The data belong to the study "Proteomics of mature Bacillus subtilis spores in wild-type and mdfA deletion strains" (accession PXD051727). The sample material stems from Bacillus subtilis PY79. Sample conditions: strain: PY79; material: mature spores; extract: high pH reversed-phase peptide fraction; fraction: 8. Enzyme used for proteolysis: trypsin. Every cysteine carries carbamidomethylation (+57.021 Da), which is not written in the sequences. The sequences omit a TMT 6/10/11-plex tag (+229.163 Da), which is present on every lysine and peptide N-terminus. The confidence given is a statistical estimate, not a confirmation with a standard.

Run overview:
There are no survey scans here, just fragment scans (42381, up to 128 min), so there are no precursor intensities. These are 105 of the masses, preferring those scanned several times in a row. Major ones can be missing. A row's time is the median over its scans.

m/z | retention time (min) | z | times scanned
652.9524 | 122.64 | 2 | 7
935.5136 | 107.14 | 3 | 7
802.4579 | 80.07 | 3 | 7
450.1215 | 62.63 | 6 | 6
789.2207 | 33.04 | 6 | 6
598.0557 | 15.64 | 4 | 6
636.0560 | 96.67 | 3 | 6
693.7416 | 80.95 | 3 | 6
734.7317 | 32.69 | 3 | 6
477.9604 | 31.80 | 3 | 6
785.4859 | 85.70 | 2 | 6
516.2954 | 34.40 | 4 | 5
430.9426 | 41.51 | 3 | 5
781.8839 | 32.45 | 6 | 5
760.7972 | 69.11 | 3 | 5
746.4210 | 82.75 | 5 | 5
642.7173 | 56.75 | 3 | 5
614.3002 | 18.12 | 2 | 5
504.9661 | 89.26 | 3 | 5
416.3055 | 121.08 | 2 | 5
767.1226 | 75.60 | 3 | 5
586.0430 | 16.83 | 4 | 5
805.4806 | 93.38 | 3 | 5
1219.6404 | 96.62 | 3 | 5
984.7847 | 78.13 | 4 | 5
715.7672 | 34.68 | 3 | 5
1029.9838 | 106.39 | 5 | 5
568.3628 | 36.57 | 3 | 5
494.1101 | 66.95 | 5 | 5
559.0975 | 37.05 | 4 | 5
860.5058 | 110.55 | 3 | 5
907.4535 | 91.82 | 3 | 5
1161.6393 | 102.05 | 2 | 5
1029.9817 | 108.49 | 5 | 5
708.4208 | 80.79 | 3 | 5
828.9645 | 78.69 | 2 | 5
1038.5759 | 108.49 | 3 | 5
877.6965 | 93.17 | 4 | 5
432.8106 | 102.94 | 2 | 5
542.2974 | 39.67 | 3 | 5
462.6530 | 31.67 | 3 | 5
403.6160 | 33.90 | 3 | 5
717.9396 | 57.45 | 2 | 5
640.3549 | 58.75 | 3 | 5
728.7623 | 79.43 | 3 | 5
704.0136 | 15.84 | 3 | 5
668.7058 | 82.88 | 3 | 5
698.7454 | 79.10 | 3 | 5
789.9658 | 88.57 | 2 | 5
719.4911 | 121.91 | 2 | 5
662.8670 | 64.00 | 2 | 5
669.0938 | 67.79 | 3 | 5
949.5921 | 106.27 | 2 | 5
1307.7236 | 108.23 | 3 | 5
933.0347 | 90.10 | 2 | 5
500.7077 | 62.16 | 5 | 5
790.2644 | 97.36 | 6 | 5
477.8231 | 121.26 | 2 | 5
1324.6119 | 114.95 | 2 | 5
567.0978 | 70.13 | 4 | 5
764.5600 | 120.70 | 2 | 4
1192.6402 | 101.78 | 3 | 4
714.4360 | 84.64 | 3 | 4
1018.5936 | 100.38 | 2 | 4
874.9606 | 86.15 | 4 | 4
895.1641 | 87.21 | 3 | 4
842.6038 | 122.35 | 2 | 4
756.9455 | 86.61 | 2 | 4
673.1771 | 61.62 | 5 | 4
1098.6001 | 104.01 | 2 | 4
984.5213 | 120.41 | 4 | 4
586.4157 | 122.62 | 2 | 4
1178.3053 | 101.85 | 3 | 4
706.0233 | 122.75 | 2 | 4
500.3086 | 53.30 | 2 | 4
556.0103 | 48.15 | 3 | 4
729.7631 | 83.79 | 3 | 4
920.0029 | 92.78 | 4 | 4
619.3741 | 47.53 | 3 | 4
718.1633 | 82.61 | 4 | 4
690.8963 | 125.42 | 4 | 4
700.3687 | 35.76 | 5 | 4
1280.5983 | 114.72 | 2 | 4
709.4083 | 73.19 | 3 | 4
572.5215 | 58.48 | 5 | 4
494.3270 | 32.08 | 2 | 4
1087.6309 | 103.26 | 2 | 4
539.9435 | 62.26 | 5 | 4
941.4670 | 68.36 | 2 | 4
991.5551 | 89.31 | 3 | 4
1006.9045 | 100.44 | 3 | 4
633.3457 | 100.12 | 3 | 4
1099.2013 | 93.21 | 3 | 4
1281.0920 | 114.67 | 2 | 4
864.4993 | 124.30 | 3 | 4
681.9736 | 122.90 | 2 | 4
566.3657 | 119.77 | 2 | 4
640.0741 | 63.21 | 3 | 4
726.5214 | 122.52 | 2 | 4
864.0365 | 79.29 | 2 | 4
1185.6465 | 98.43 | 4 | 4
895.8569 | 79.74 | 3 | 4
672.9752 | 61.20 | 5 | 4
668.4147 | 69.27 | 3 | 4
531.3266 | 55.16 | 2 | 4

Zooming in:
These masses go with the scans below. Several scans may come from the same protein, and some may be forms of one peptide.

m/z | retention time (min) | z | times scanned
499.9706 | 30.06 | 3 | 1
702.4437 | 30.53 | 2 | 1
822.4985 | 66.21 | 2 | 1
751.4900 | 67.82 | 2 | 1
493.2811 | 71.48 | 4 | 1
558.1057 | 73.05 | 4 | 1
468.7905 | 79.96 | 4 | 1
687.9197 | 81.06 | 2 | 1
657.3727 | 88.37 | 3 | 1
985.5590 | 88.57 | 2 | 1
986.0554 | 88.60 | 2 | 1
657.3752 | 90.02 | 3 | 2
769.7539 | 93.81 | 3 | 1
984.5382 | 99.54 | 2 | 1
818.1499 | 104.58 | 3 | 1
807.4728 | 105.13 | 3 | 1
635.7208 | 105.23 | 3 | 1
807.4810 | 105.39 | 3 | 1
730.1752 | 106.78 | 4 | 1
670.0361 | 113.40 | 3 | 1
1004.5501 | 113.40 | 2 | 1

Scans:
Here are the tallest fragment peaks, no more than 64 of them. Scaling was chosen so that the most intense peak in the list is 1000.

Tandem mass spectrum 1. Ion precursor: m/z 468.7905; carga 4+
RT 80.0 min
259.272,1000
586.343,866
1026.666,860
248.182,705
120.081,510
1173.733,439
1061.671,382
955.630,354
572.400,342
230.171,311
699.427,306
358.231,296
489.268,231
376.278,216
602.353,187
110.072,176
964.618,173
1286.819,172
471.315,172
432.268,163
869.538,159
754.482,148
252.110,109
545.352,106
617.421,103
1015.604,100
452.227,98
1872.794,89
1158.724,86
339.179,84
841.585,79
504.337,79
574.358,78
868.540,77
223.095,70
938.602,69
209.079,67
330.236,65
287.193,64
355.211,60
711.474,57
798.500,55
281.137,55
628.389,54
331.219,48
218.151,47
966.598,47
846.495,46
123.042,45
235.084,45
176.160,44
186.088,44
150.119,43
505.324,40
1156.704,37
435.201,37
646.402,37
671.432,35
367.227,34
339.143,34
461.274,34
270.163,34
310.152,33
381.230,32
Ranked matches: {"QLDLFANLRPVK": "confident"}
Source protein: 3-isopropylmalate dehydrogenase (leuB, P05645)
Fragment assignments: b3 at 586.343, y7 at 1026.666, immonium F at 120.081, y8 at 1173.733, y6 at 955.630, y3 at 572.400, cleaved tag at 230.171, b4 at 699.427, b1 at 358.231, y1 at 376.278, y9 at 1286.819, b2 at 471.315, y5 at 841.585, y6-NH3 at 938.602, a1 at 330.236, y4-NH3 at 711.474, b5 at 846.495, internal AN at 186.088, y7-NH3++ at 505.324, y8-NH3 at 1156.704, a4 at 671.432

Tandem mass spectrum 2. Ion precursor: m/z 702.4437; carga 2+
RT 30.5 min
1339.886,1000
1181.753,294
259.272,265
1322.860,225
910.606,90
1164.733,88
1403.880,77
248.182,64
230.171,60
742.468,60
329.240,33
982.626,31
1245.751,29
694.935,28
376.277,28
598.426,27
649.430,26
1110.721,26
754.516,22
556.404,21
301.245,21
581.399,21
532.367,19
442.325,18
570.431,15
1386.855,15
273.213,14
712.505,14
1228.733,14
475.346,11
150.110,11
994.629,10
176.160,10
Ranked matches: {"VIRPSM[Oxidation]VK": "probable"}
Source protein: Protein GrpE (grpE, P15874)
Fragment assignments: parent at 1403.880, cleaved tag at 230.171, y5-CH4SO at 742.468, b1 at 329.240, y1 at 376.277, b3 at 598.426, a1 at 301.245, b3-NH3 at 581.399, b2 at 442.325, a3 at 570.431, y2 at 475.346

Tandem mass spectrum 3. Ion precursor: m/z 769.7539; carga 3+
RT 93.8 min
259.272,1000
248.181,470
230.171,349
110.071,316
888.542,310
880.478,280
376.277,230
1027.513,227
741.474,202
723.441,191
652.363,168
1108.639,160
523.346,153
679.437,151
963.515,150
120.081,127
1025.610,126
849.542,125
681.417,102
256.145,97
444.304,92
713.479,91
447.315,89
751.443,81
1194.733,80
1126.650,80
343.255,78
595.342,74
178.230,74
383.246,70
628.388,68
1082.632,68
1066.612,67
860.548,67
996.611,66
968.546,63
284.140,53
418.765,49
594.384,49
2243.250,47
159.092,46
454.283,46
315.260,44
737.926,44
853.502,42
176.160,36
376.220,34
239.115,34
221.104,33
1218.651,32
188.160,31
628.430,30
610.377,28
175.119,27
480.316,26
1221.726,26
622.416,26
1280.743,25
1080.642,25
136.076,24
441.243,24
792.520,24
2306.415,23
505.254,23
Ranked matches: {"LHN[Deamidated]GVEM[Oxidation]PWFGLGVFK selected as M+1": "probable"}
Source protein: Glyoxal reductase (yvgN, O32210)
Fragment assignments: cleaved tag at 230.171, immonium H at 110.071, b6 at 880.478, y1 at 376.277, b7 at 1027.513, b4 at 652.363, y2 at 523.346, y4 at 679.437, b7-CH4SO at 963.515, immonium F at 120.081, y6 at 849.542, b1 at 343.255, b3 at 595.342, y7 at 996.611, immonium W at 159.092, a1 at 315.260, b5++ at 376.220, b2 at 480.316, y3 at 622.416, y5 at 792.520, b7-H2O++ at 505.254

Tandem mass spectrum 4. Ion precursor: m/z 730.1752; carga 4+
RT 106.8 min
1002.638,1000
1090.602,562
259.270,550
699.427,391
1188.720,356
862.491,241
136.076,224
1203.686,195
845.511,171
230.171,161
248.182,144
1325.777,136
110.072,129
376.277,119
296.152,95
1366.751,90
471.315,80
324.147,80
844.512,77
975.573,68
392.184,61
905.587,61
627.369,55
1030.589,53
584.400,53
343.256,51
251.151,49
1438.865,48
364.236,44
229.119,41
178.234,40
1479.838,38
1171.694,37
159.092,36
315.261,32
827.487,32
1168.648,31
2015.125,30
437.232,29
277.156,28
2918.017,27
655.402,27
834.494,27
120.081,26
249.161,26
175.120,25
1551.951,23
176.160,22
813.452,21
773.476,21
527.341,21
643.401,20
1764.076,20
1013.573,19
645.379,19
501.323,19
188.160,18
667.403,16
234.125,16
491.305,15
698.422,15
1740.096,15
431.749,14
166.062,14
Ranked matches: {"LQLDYLDLYLIHWPGKDK": "confident"}
Source protein: Glyoxal reductase (yvgN, O32210)
Fragment assignments: y5 at 1002.638, b7 at 1090.602, b4 at 699.427, y6 at 1188.720, b5 at 862.491, immonium Y at 136.076, b8 at 1203.686, cleaved tag at 230.171, y7 at 1325.777, immonium H at 110.072, y1 at 376.277, internal HW-CO at 296.152, b9 at 1366.751, b2 at 471.315, internal HW at 324.147, b6 at 975.573, internal LDY at 392.184, y4 at 905.587, internal PGKD at 627.369, b3 at 584.400, b1 at 343.256, internal IH at 251.151, y8 at 1438.865, internal LIH at 364.236, internal LD at 229.119, b10 at 1479.838, y6-NH3 at 1171.694, immonium W at 159.092, a1 at 315.261, internal IHW at 437.232, internal YL at 277.156, a5 at 834.494, internal YL-CO at 249.161, y9 at 1551.951, y2 at 491.305, internal WPGK at 698.422

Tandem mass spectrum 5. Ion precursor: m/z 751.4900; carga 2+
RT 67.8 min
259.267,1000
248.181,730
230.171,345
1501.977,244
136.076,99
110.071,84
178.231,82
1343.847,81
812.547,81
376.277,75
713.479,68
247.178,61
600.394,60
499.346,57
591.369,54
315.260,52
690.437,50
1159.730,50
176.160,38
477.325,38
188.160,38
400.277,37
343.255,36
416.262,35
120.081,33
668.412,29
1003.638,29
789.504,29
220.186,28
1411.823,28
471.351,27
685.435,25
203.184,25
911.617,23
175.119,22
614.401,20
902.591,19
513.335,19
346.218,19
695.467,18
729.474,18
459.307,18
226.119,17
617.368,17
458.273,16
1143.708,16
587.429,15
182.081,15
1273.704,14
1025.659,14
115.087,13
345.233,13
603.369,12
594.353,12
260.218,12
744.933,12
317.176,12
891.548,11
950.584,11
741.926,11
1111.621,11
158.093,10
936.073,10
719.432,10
Ranked matches: {"IGVTLVVNTK": "confident"}
Source protein: Organic hydroperoxide resistance protein OhrB (ohrB, P80242)
Fragment assignments: cleaved tag at 230.171, parent at 1501.977, b6 at 812.547, y1 at 376.277, b5 at 713.479, b4 at 600.394, b3 at 499.346, y3 at 591.369, a1 at 315.260, y4 at 690.437, y9 at 1159.730, y2 at 477.325, b2 at 400.277, b1 at 343.255, y7 at 1003.638, y5 at 789.504, a3 at 471.351, b7 at 911.617, y6 at 902.591, b5-H2O at 695.467, b8 at 1025.659

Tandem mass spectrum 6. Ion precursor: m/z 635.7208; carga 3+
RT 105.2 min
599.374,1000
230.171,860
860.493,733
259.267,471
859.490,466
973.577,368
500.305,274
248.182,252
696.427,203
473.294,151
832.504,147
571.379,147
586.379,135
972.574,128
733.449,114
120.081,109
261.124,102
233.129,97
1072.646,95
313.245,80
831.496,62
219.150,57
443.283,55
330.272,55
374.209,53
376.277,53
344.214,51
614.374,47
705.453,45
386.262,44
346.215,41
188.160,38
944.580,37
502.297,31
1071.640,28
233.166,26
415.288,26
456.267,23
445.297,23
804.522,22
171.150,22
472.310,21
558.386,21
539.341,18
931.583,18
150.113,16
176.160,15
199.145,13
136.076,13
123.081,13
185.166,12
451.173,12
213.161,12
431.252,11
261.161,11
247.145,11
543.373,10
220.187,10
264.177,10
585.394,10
Ranked matches: no confident match

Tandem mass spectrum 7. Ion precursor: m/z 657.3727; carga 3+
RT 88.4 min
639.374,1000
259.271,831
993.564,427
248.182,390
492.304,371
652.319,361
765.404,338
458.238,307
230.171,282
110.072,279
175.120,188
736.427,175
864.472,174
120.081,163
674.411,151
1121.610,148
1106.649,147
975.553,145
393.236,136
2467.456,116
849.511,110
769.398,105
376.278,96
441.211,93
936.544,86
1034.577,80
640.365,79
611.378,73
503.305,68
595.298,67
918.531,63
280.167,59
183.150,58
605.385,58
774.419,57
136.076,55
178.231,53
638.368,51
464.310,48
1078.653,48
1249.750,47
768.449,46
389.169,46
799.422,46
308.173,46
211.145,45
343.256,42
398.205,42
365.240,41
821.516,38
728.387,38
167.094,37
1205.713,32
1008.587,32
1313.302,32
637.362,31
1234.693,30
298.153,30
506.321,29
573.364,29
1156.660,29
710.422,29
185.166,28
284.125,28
Ranked matches: {"YVFPLSGLVIGHPADR": "confident"}
Source protein: FMN reductase [NAD(P)H] (nfrA2, P94424)
Fragment assignments: b3 at 639.374, b7 at 993.564, b2 at 492.304, y6 at 652.319, y7 at 765.404, y4 at 458.238, cleaved tag at 230.171, immonium H at 110.072, y1 at 175.120, b4 at 736.427, y8 at 864.472, immonium F at 120.081, y11 at 1121.610, b8 at 1106.649, b7-H2O at 975.553, b1 at 393.236, b5 at 849.511, y4-NH3 at 441.211, b6 at 936.544, y10 at 1034.577, a3 at 611.378, y5 at 595.298, b6-H2O at 918.531, internal PL-CO at 183.150, immonium Y at 136.076, a2 at 464.310, a8 at 1078.653, internal IGH at 308.173, internal PL at 211.145, a1 at 365.240, a5 at 821.516, b9 at 1205.713, y12 at 1234.693, y5++ at 298.153, internal PAD at 284.125

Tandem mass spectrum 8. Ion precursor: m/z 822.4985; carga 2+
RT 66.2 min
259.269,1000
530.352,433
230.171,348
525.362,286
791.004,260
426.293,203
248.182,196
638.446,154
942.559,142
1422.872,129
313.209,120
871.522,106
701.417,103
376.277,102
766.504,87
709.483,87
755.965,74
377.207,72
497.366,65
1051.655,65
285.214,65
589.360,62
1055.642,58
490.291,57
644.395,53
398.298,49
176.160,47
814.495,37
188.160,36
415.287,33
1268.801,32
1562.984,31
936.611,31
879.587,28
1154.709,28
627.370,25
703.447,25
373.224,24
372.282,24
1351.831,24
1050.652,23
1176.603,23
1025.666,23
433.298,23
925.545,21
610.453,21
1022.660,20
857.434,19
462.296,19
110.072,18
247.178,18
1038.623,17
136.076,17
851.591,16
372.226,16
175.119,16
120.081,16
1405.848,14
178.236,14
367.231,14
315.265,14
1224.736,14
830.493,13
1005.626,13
Ranked matches: {"M[Oxidation]LVIAGLGNPGK": "confident"}
Source protein: Peptidyl-tRNA hydrolase (pth, P37470)
Fragment assignments: y3 at 530.352, cleaved tag at 230.171, b3-CH4SO at 525.362, b2-CH4SO at 426.293, b4-CH4SO at 638.446, y8 at 942.559, y7 at 871.522, y5 at 701.417, y1 at 376.277, b6-CH4SO at 766.504, b5-CH4SO at 709.483, b1 at 377.207, b3 at 589.360, y9 at 1055.642, b2 at 490.291, y4 at 644.395, y6 at 814.495, y2-H2O at 415.287, b8-CH4SO at 936.611, b7-CH4SO at 879.587, y10 at 1154.709, y4-NH3 at 627.370, b9-CH4SO at 1050.652, y2 at 433.298, a2 at 462.296, y9-NH3 at 1038.623

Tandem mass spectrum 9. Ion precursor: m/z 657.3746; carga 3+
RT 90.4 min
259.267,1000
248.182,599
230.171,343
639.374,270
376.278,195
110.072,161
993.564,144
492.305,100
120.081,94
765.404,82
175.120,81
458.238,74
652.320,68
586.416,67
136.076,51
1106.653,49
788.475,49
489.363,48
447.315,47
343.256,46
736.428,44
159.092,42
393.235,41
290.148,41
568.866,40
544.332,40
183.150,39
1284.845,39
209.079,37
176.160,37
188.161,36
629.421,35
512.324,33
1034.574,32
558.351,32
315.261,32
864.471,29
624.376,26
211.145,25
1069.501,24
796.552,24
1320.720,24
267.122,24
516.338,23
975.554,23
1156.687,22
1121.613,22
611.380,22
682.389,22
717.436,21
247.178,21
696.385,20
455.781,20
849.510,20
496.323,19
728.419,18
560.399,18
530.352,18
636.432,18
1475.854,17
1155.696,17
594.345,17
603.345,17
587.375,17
The same precursor as scan 7, but 2 min later. The peaks in common include scan 7's b8, y1, y4, y6, y7, y8, y10 and y11.
Ranked matches: {"YVFPLSGLVIGHPADR": "confident"}
Source protein: FMN reductase [NAD(P)H] (nfrA2, P94424)
Fragment assignments: cleaved tag at 230.171, b3 at 639.374, immonium H at 110.072, b7 at 993.564, b2 at 492.305, immonium F at 120.081, y7 at 765.404, y1 at 175.120, y4 at 458.238, y6 at 652.320, immonium Y at 136.076, b8 at 1106.653, b4 at 736.428, b1 at 393.235, y2 at 290.148, y10 at 1034.574, y8 at 864.471, b7-H2O at 975.554, y11 at 1121.613, a3 at 611.380, b5 at 849.510

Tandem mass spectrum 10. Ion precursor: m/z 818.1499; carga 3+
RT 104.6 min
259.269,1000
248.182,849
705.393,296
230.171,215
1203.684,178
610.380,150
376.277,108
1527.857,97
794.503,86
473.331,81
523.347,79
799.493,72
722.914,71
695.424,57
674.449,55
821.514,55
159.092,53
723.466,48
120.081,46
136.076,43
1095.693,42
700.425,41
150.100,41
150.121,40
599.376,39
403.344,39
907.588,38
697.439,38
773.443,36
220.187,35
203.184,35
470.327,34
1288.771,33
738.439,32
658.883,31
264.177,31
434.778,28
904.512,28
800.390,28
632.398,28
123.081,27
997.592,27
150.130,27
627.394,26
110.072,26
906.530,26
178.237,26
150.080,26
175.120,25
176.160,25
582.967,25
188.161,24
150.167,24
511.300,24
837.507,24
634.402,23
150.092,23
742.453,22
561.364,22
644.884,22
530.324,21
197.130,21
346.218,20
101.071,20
Ranked matches: {"GRFN[Deamidated]GIIASGIQTLAISFK": "confident"}
Source protein: Uncharacterized protein YdeM (ydeM, P96670)
Fragment assignments: b4 at 705.393, cleaved tag at 230.171, b10 at 1203.684, y3 at 610.380, y1 at 376.277, b13-H2O at 1527.857, y5 at 794.503, y2 at 523.347, b12++ at 722.914, y4 at 723.466, immonium F at 120.081, y6 at 907.588, b13++ at 773.443, b11++ at 658.883, y14-NH3++ at 837.507, immonium Q at 101.071

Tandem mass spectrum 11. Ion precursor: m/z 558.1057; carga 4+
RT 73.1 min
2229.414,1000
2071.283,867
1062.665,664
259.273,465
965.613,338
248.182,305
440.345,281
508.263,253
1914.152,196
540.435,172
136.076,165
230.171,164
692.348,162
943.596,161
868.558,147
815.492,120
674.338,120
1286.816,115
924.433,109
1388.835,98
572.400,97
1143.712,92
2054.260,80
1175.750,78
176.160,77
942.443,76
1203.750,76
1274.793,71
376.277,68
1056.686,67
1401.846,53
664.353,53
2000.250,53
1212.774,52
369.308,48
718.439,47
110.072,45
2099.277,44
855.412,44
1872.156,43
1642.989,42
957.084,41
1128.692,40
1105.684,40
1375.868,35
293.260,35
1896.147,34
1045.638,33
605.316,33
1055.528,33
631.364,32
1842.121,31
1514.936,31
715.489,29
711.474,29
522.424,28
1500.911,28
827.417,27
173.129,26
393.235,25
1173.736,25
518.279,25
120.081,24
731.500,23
Against scan 1, this peptide measures about 357.26 Da heavier. Recurring here: scan 1's y1, y3, y8 and y9. Shifted by that mass: that scan's b1 to 715.489 (b2 here), b3 to 943.596 (b4 here), b4 to 1056.686 (b5 here), b5 to 1203.750 (b6 here).
Ranked matches: {"KQLDLFANLRPVK": "probable"}
Source protein: 3-isopropylmalate dehydrogenase (leuB, P05645)
Fragment assignments: parent at 2229.414, cleaved tag at 230.171, b4 at 943.596, y9 at 1286.816, b8 at 1388.835, y3 at 572.400, b6 at 1203.750, b7 at 1274.793, y1 at 376.277, b5 at 1056.686, y10 at 1401.846, y12 at 1642.989, y11 at 1514.936, b2 at 715.489, y4-NH3 at 711.474, y8 at 1173.736, immonium F at 120.081

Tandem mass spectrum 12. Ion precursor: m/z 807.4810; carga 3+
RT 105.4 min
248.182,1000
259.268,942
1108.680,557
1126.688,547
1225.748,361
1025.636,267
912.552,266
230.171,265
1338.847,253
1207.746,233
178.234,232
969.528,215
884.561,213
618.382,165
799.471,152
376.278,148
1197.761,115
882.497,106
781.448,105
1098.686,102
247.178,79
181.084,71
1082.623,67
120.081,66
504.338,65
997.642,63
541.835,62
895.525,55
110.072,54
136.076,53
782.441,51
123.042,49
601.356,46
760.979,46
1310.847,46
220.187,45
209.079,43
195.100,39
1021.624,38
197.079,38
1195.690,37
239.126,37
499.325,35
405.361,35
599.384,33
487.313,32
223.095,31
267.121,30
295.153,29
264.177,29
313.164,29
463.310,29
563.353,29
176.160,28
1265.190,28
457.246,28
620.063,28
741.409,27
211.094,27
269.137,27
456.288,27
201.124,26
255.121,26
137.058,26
Ranked matches: {"RNELGILTVLLSTYNQK": "confident"}
Source protein: Uncharacterized protein YdeM (ydeM, P96670)
Fragment assignments: b8-H2O at 1108.680, b8 at 1126.688, b9 at 1225.748, b7 at 1025.636, b6 at 912.552, cleaved tag at 230.171, b10 at 1338.847, b9-H2O at 1207.746, y6 at 969.528, a6 at 884.561, y3 at 618.382, b5 at 799.471, y1 at 376.278, a9 at 1197.761, y5 at 882.497, y4 at 781.448, a8 at 1098.686, y7 at 1082.623, y2 at 504.338, a7 at 997.642, b6-NH3 at 895.525, immonium Y at 136.076, b5-NH3 at 782.441, b12-H2O++ at 760.979, a10 at 1310.847, y8 at 1195.690, y2-NH3 at 487.313, internal TV at 201.124

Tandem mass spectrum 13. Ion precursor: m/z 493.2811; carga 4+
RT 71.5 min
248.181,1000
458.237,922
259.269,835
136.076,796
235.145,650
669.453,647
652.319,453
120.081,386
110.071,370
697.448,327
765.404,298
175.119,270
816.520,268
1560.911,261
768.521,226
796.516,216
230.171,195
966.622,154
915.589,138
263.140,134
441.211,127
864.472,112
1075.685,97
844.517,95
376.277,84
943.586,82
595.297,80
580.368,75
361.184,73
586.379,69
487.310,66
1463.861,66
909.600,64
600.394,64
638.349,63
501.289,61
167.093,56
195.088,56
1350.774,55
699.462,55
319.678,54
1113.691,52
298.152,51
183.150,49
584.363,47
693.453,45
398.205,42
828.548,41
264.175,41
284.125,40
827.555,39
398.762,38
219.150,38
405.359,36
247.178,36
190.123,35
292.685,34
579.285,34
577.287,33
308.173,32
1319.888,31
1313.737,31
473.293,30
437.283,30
Same neutral mass as scan 7, at another charge, but 17 min earlier. Recurring here: scan 7's y1, y4, y5, y5++, y6, y7 and y8.
Ranked matches: {"YVFPLSGLVIGHPADR": "probable"}
Source protein: FMN reductase [NAD(P)H] (nfrA2, P94424)
Fragment assignments: y4 at 458.237, immonium Y at 136.076, y6 at 652.319, immonium F at 120.081, immonium H at 110.071, y7 at 765.404, y1 at 175.119, cleaved tag at 230.171, y4-NH3 at 441.211, y8 at 864.472, y5 at 595.297, y3 at 361.184, y5++ at 298.152, internal PAD at 284.125, y5-H2O at 577.287, internal IGH at 308.173, y13-H2O at 1313.737

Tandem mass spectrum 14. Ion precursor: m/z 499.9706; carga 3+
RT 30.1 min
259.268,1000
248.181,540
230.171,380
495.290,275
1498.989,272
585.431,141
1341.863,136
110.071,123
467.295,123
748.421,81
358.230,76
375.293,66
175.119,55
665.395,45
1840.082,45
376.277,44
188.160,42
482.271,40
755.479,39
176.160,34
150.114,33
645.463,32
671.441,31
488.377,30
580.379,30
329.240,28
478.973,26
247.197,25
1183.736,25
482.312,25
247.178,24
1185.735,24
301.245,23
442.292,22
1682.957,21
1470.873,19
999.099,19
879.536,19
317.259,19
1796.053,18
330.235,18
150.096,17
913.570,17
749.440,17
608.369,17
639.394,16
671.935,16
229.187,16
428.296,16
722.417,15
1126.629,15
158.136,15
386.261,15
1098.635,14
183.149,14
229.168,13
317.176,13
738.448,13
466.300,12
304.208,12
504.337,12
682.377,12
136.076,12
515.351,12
Ranked matches: not identified

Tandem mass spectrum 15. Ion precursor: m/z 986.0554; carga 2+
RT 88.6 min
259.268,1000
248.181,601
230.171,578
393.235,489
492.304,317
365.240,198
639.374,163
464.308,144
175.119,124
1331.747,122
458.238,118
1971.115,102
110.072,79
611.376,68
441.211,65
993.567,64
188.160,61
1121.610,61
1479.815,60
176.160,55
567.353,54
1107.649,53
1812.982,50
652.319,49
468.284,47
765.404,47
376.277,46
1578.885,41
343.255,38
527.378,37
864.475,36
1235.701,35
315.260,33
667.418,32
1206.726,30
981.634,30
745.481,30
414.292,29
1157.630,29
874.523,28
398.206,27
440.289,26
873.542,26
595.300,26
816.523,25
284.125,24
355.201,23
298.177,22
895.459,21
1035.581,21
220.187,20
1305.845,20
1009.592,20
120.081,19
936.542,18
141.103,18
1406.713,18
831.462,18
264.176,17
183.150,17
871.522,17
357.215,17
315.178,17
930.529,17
Ranked matches: {"YVFPLSGLVIGHPADR selected as M+1": "confident"}
Source protein: FMN reductase [NAD(P)H] (nfrA2, P94424)
Fragment assignments: cleaved tag at 230.171, b1 at 393.235, b2 at 492.304, a1 at 365.240, b3 at 639.374, a2 at 464.308, y1 at 175.119, y13 at 1331.747, y4 at 458.238, immonium H at 110.072, a3 at 611.376, y4-NH3 at 441.211, b7 at 993.567, y11 at 1121.610, internal PLSGLV at 567.353, y6 at 652.319, internal PLSGL at 468.284, y7 at 765.404, y8 at 864.475, y5 at 595.300, internal PAD at 284.125, internal PLSG at 355.201, internal PLS at 298.177, immonium F at 120.081, b6 at 936.542, internal SGLV at 357.215

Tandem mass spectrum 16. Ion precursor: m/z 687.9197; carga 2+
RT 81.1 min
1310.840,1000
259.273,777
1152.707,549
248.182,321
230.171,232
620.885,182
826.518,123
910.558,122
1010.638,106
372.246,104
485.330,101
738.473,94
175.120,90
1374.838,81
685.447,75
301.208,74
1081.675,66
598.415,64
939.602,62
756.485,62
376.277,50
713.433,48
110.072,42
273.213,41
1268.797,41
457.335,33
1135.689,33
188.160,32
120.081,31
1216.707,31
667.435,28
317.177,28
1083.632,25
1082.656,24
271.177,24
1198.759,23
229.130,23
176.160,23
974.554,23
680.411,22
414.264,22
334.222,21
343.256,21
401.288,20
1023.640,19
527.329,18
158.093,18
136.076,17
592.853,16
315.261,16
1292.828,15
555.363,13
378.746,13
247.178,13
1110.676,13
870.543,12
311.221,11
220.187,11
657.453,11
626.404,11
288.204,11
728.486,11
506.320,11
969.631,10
Ranked matches: {"AAILSAAM[Oxidation]LLR": "confident"}
Source protein: 3-isopropylmalate dehydrogenase (leuB, P05645)
Fragment assignments: cleaved tag at 230.171, y8-CH4SO at 826.518, b8-CH4SO at 910.558, y10-CH4SO at 1010.638, b2 at 372.246, b3 at 485.330, b6-H2O at 738.473, y1 at 175.120, parent at 1374.838, b5 at 685.447, b1 at 301.208, b4 at 598.415, y9-CH4SO at 939.602, b6 at 756.485, y7-CH4SO at 713.433, a1 at 273.213, a3 at 457.335, b5-H2O at 667.435, y2-NH3 at 271.177, b8 at 974.554, y3 at 401.288, b9-CH4SO at 1023.640, y1-NH3 at 158.093, y5-CH4SO at 555.363, a5 at 657.453, y6-CH4SO at 626.404, y2 at 288.204, a6 at 728.486

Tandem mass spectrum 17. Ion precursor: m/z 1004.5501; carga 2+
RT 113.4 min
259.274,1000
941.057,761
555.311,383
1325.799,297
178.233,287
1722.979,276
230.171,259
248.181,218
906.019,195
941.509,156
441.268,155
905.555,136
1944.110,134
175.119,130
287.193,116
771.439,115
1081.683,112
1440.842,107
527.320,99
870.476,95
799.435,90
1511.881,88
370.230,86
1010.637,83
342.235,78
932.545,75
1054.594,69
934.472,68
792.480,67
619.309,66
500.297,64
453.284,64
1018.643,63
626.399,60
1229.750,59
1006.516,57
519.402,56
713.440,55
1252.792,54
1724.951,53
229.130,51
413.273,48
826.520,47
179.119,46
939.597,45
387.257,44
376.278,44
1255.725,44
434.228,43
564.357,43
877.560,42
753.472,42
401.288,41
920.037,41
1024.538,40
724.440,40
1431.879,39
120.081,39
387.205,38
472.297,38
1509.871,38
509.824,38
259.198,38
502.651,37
Against scan 16, the neutral mass is about 633.26 Da heavier. Shared peaks include scan 16's y1 and y3. Moved by the same mass: that scan's b1 to 934.472 (b7 here).
Ranked matches: {"GM[Oxidation]ANPFAAILSAAM[Oxidation]LLR": "probable"}
Source protein: 3-isopropylmalate dehydrogenase (leuB, P05645)
Fragment assignments: b4-CH4SO at 555.311, y13-CH4SO at 1325.799, cleaved tag at 230.171, b8-CH4SO at 941.509, b3-CH4SO at 441.268, y1 at 175.119, b1 at 287.193, y11-CH4SO at 1081.683, b7-CH4SO at 870.476, b6-CH4SO at 799.435, b2-CH4SO at 370.230, y10-CH4SO at 1010.637, b9-CH4SO at 1054.594, b7 at 934.472, b4 at 619.309, y6-CH4SO at 626.399, y8-CH4SO at 826.520, y9-CH4SO at 939.597, b2 at 434.228, y3 at 401.288, immonium F at 120.081, a1 at 259.198

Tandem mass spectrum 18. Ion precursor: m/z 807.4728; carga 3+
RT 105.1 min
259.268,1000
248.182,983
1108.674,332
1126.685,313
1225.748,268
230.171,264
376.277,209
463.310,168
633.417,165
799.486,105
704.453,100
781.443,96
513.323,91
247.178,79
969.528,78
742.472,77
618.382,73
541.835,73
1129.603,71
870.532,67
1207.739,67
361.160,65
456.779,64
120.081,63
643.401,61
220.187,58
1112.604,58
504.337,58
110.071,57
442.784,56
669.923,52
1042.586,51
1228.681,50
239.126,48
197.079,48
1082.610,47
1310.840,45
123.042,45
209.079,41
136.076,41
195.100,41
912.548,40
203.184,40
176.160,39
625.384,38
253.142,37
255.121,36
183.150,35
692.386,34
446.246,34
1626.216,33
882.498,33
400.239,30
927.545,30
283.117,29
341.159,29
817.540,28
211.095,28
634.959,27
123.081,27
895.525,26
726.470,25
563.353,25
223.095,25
Same precursor as scan 12 and at about the same time. The peaks in common include scan 12's b9, y1, y2, y3, y4, y5, y6 and y7.
Ranked matches: {"RNELGILTVLLSTYNQK": "probable"}
Source protein: Uncharacterized protein YdeM (ydeM, P96670)
Fragment assignments: b8-H2O at 1108.674, b8 at 1126.685, b9 at 1225.748, cleaved tag at 230.171, y1 at 376.277, y4 at 781.443, b7++ at 513.323, y6 at 969.528, y3 at 618.382, b9-H2O at 1207.739, b6++ at 456.779, y2 at 504.337, b10++ at 669.923, y7 at 1082.610, immonium Y at 136.076, b6 at 912.548, y5 at 882.498, b5++ at 400.239, b6-NH3 at 895.525, b11++ at 726.470
Further peaks fit a co-eluting peptide: LVNSVGAGDSVVAGFLAGISK/3 at m/z 807.14, with y2 at 463.310, y4 at 633.417, b4 at 643.401, y5 at 704.453, b5 at 742.472, y6 at 817.540, b7 at 870.532, b8 at 927.545, b9 at 1042.586, b11 at 1228.681

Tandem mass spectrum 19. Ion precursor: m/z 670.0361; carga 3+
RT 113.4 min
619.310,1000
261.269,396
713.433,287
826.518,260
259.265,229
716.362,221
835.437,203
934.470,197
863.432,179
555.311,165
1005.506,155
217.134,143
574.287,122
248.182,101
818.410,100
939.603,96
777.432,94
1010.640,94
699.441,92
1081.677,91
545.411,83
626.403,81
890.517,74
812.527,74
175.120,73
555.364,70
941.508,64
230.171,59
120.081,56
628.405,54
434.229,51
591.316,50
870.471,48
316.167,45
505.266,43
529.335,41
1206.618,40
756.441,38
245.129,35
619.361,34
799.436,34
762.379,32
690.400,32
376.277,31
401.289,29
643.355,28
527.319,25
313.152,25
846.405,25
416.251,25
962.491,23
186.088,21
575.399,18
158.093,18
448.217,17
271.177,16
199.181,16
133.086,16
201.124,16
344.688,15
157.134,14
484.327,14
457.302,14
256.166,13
The same neutral mass as scan 17, in a different charge state and at about the same time. Recurring here: that scan's b2, b4, b7, y1 and y3.
Ranked matches: {"GM[Oxidation]ANPFAAILSAAM[Oxidation]LLR": "confident"}
Source protein: 3-isopropylmalate dehydrogenase (leuB, P05645)
Fragment assignments: b4 at 619.310, y7-CH4SO at 713.433, y8-CH4SO at 826.518, b5 at 716.362, a6 at 835.437, b7 at 934.470, b6 at 863.432, b4-CH4SO at 555.311, b8 at 1005.506, y9-CH4SO at 939.603, y7 at 777.432, y10-CH4SO at 1010.640, y11-CH4SO at 1081.677, y6-CH4SO at 626.403, y8 at 890.517, y1 at 175.120, y5-CH4SO at 555.364, b8-CH4SO at 941.508, cleaved tag at 230.171, immonium F at 120.081, b2 at 434.229, a4 at 591.316, b7-CH4SO at 870.471, internal PFA at 316.167, b3 at 505.266, y5 at 619.361, b6-CH4SO at 799.436, y6 at 690.400, y3 at 401.289, b6-NH3 at 846.405, y1-NH3 at 158.093, y2-NH3 at 271.177, y4-CH4SO at 484.327, internal AAI at 256.166

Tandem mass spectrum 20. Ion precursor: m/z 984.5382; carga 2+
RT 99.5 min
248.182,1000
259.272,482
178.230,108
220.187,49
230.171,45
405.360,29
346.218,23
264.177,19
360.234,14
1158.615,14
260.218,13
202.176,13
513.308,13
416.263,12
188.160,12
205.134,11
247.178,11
Ranked matches: unassigned

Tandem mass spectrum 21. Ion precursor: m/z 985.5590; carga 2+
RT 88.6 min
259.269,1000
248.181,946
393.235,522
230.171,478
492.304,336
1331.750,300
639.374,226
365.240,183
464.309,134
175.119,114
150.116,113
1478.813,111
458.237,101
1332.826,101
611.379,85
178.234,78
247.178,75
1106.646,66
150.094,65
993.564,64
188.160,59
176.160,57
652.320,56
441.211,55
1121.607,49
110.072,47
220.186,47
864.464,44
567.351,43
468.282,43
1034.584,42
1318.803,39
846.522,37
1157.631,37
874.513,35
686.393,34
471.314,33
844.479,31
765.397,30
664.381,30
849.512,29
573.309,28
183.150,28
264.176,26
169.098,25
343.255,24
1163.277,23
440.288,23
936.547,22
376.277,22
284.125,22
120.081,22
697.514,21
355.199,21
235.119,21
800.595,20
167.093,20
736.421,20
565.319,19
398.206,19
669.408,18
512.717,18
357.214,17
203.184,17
Same neutral mass as scan 9, at another charge, but 2 min earlier. Shared peaks include scan 9's b8, y1, y4, y6, y7, y8, y10 and y11.
Ranked matches: {"YVFPLSGLVIGHPADR": "confident"}
Source protein: FMN reductase [NAD(P)H] (nfrA2, P94424)
Fragment assignments: b1 at 393.235, cleaved tag at 230.171, b2 at 492.304, y13 at 1331.750, b3 at 639.374, a1 at 365.240, a2 at 464.309, y1 at 175.119, y14 at 1478.813, y4 at 458.237, a3 at 611.379, b8 at 1106.646, b7 at 993.564, y6 at 652.320, y4-NH3 at 441.211, y11 at 1121.607, immonium H at 110.072, y8 at 864.464, internal PLSGLV at 567.351, internal PLSGL at 468.282, y10 at 1034.584, b10 at 1318.803, y7 at 765.397, b5 at 849.512, internal PA at 169.098, b6 at 936.547, internal PAD at 284.125, immonium F at 120.081, internal PLSG at 355.199, internal HP at 235.119, b4 at 736.421, internal SGLV at 357.214

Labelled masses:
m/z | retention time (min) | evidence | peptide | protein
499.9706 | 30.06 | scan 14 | unknown | -
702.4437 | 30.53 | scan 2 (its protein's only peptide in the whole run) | VIRPSM[Oxidation]VK | grpE (rests on one peptide)
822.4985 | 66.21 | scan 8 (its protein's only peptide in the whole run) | M[Oxidation]LVIAGLGNPGK | pth (rests on one peptide)
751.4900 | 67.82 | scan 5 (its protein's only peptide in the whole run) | IGVTLVVNTK | ohrB (rests on one peptide)
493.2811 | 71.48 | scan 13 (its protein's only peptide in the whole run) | YVFPLSGLVIGHPADR | nfrA2 (rests on one peptide)
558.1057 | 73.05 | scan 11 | KQLDLFANLRPVK | leuB
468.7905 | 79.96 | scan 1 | QLDLFANLRPVK | leuB
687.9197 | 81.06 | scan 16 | AAILSAAM[Oxidation]LLR | leuB
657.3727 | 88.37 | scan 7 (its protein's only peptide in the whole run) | YVFPLSGLVIGHPADR | nfrA2 (rests on one peptide)
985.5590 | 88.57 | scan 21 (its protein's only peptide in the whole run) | YVFPLSGLVIGHPADR | nfrA2 (rests on one peptide)
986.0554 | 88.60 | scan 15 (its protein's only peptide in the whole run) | YVFPLSGLVIGHPADR selected as M+1 | nfrA2 (rests on one peptide)
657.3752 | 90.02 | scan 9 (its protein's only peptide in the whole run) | YVFPLSGLVIGHPADR | nfrA2 (rests on one peptide)
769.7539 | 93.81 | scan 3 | LHN[Deamidated]GVEM[Oxidation]PWFGLGVFK selected as M+1 | yvgN
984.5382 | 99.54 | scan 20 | unknown | -
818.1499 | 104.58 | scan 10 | GRFN[Deamidated]GIIASGIQTLAISFK | ydeM
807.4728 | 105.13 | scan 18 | RNELGILTVLLSTYNQK | ydeM
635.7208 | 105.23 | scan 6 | unknown | -
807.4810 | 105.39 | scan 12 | RNELGILTVLLSTYNQK | ydeM
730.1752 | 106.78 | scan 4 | LQLDYLDLYLIHWPGKDK | yvgN
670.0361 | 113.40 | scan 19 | GM[Oxidation]ANPFAAILSAAM[Oxidation]LLR | leuB
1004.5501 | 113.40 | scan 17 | GM[Oxidation]ANPFAAILSAAM[Oxidation]LLR | leuB

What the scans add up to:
- Scans 1, 11, 16, 17 and 19: 4 peptides of 3-isopropylmalate dehydrogenase (leuB, P05645). These scans cover residues 97-109 and 291-307 of its 365 residues.
- Scans 3 and 4: 2 peptides of Glyoxal reductase (yvgN, O32210). These scans cover residues 11-26 and 101-118 of its 276 residues.
- Scans 10, 12 and 18: 2 peptides of Uncharacterized protein YdeM (ydeM, P96670). These scans cover residues 46-64 and 110-126 of its 141 residues.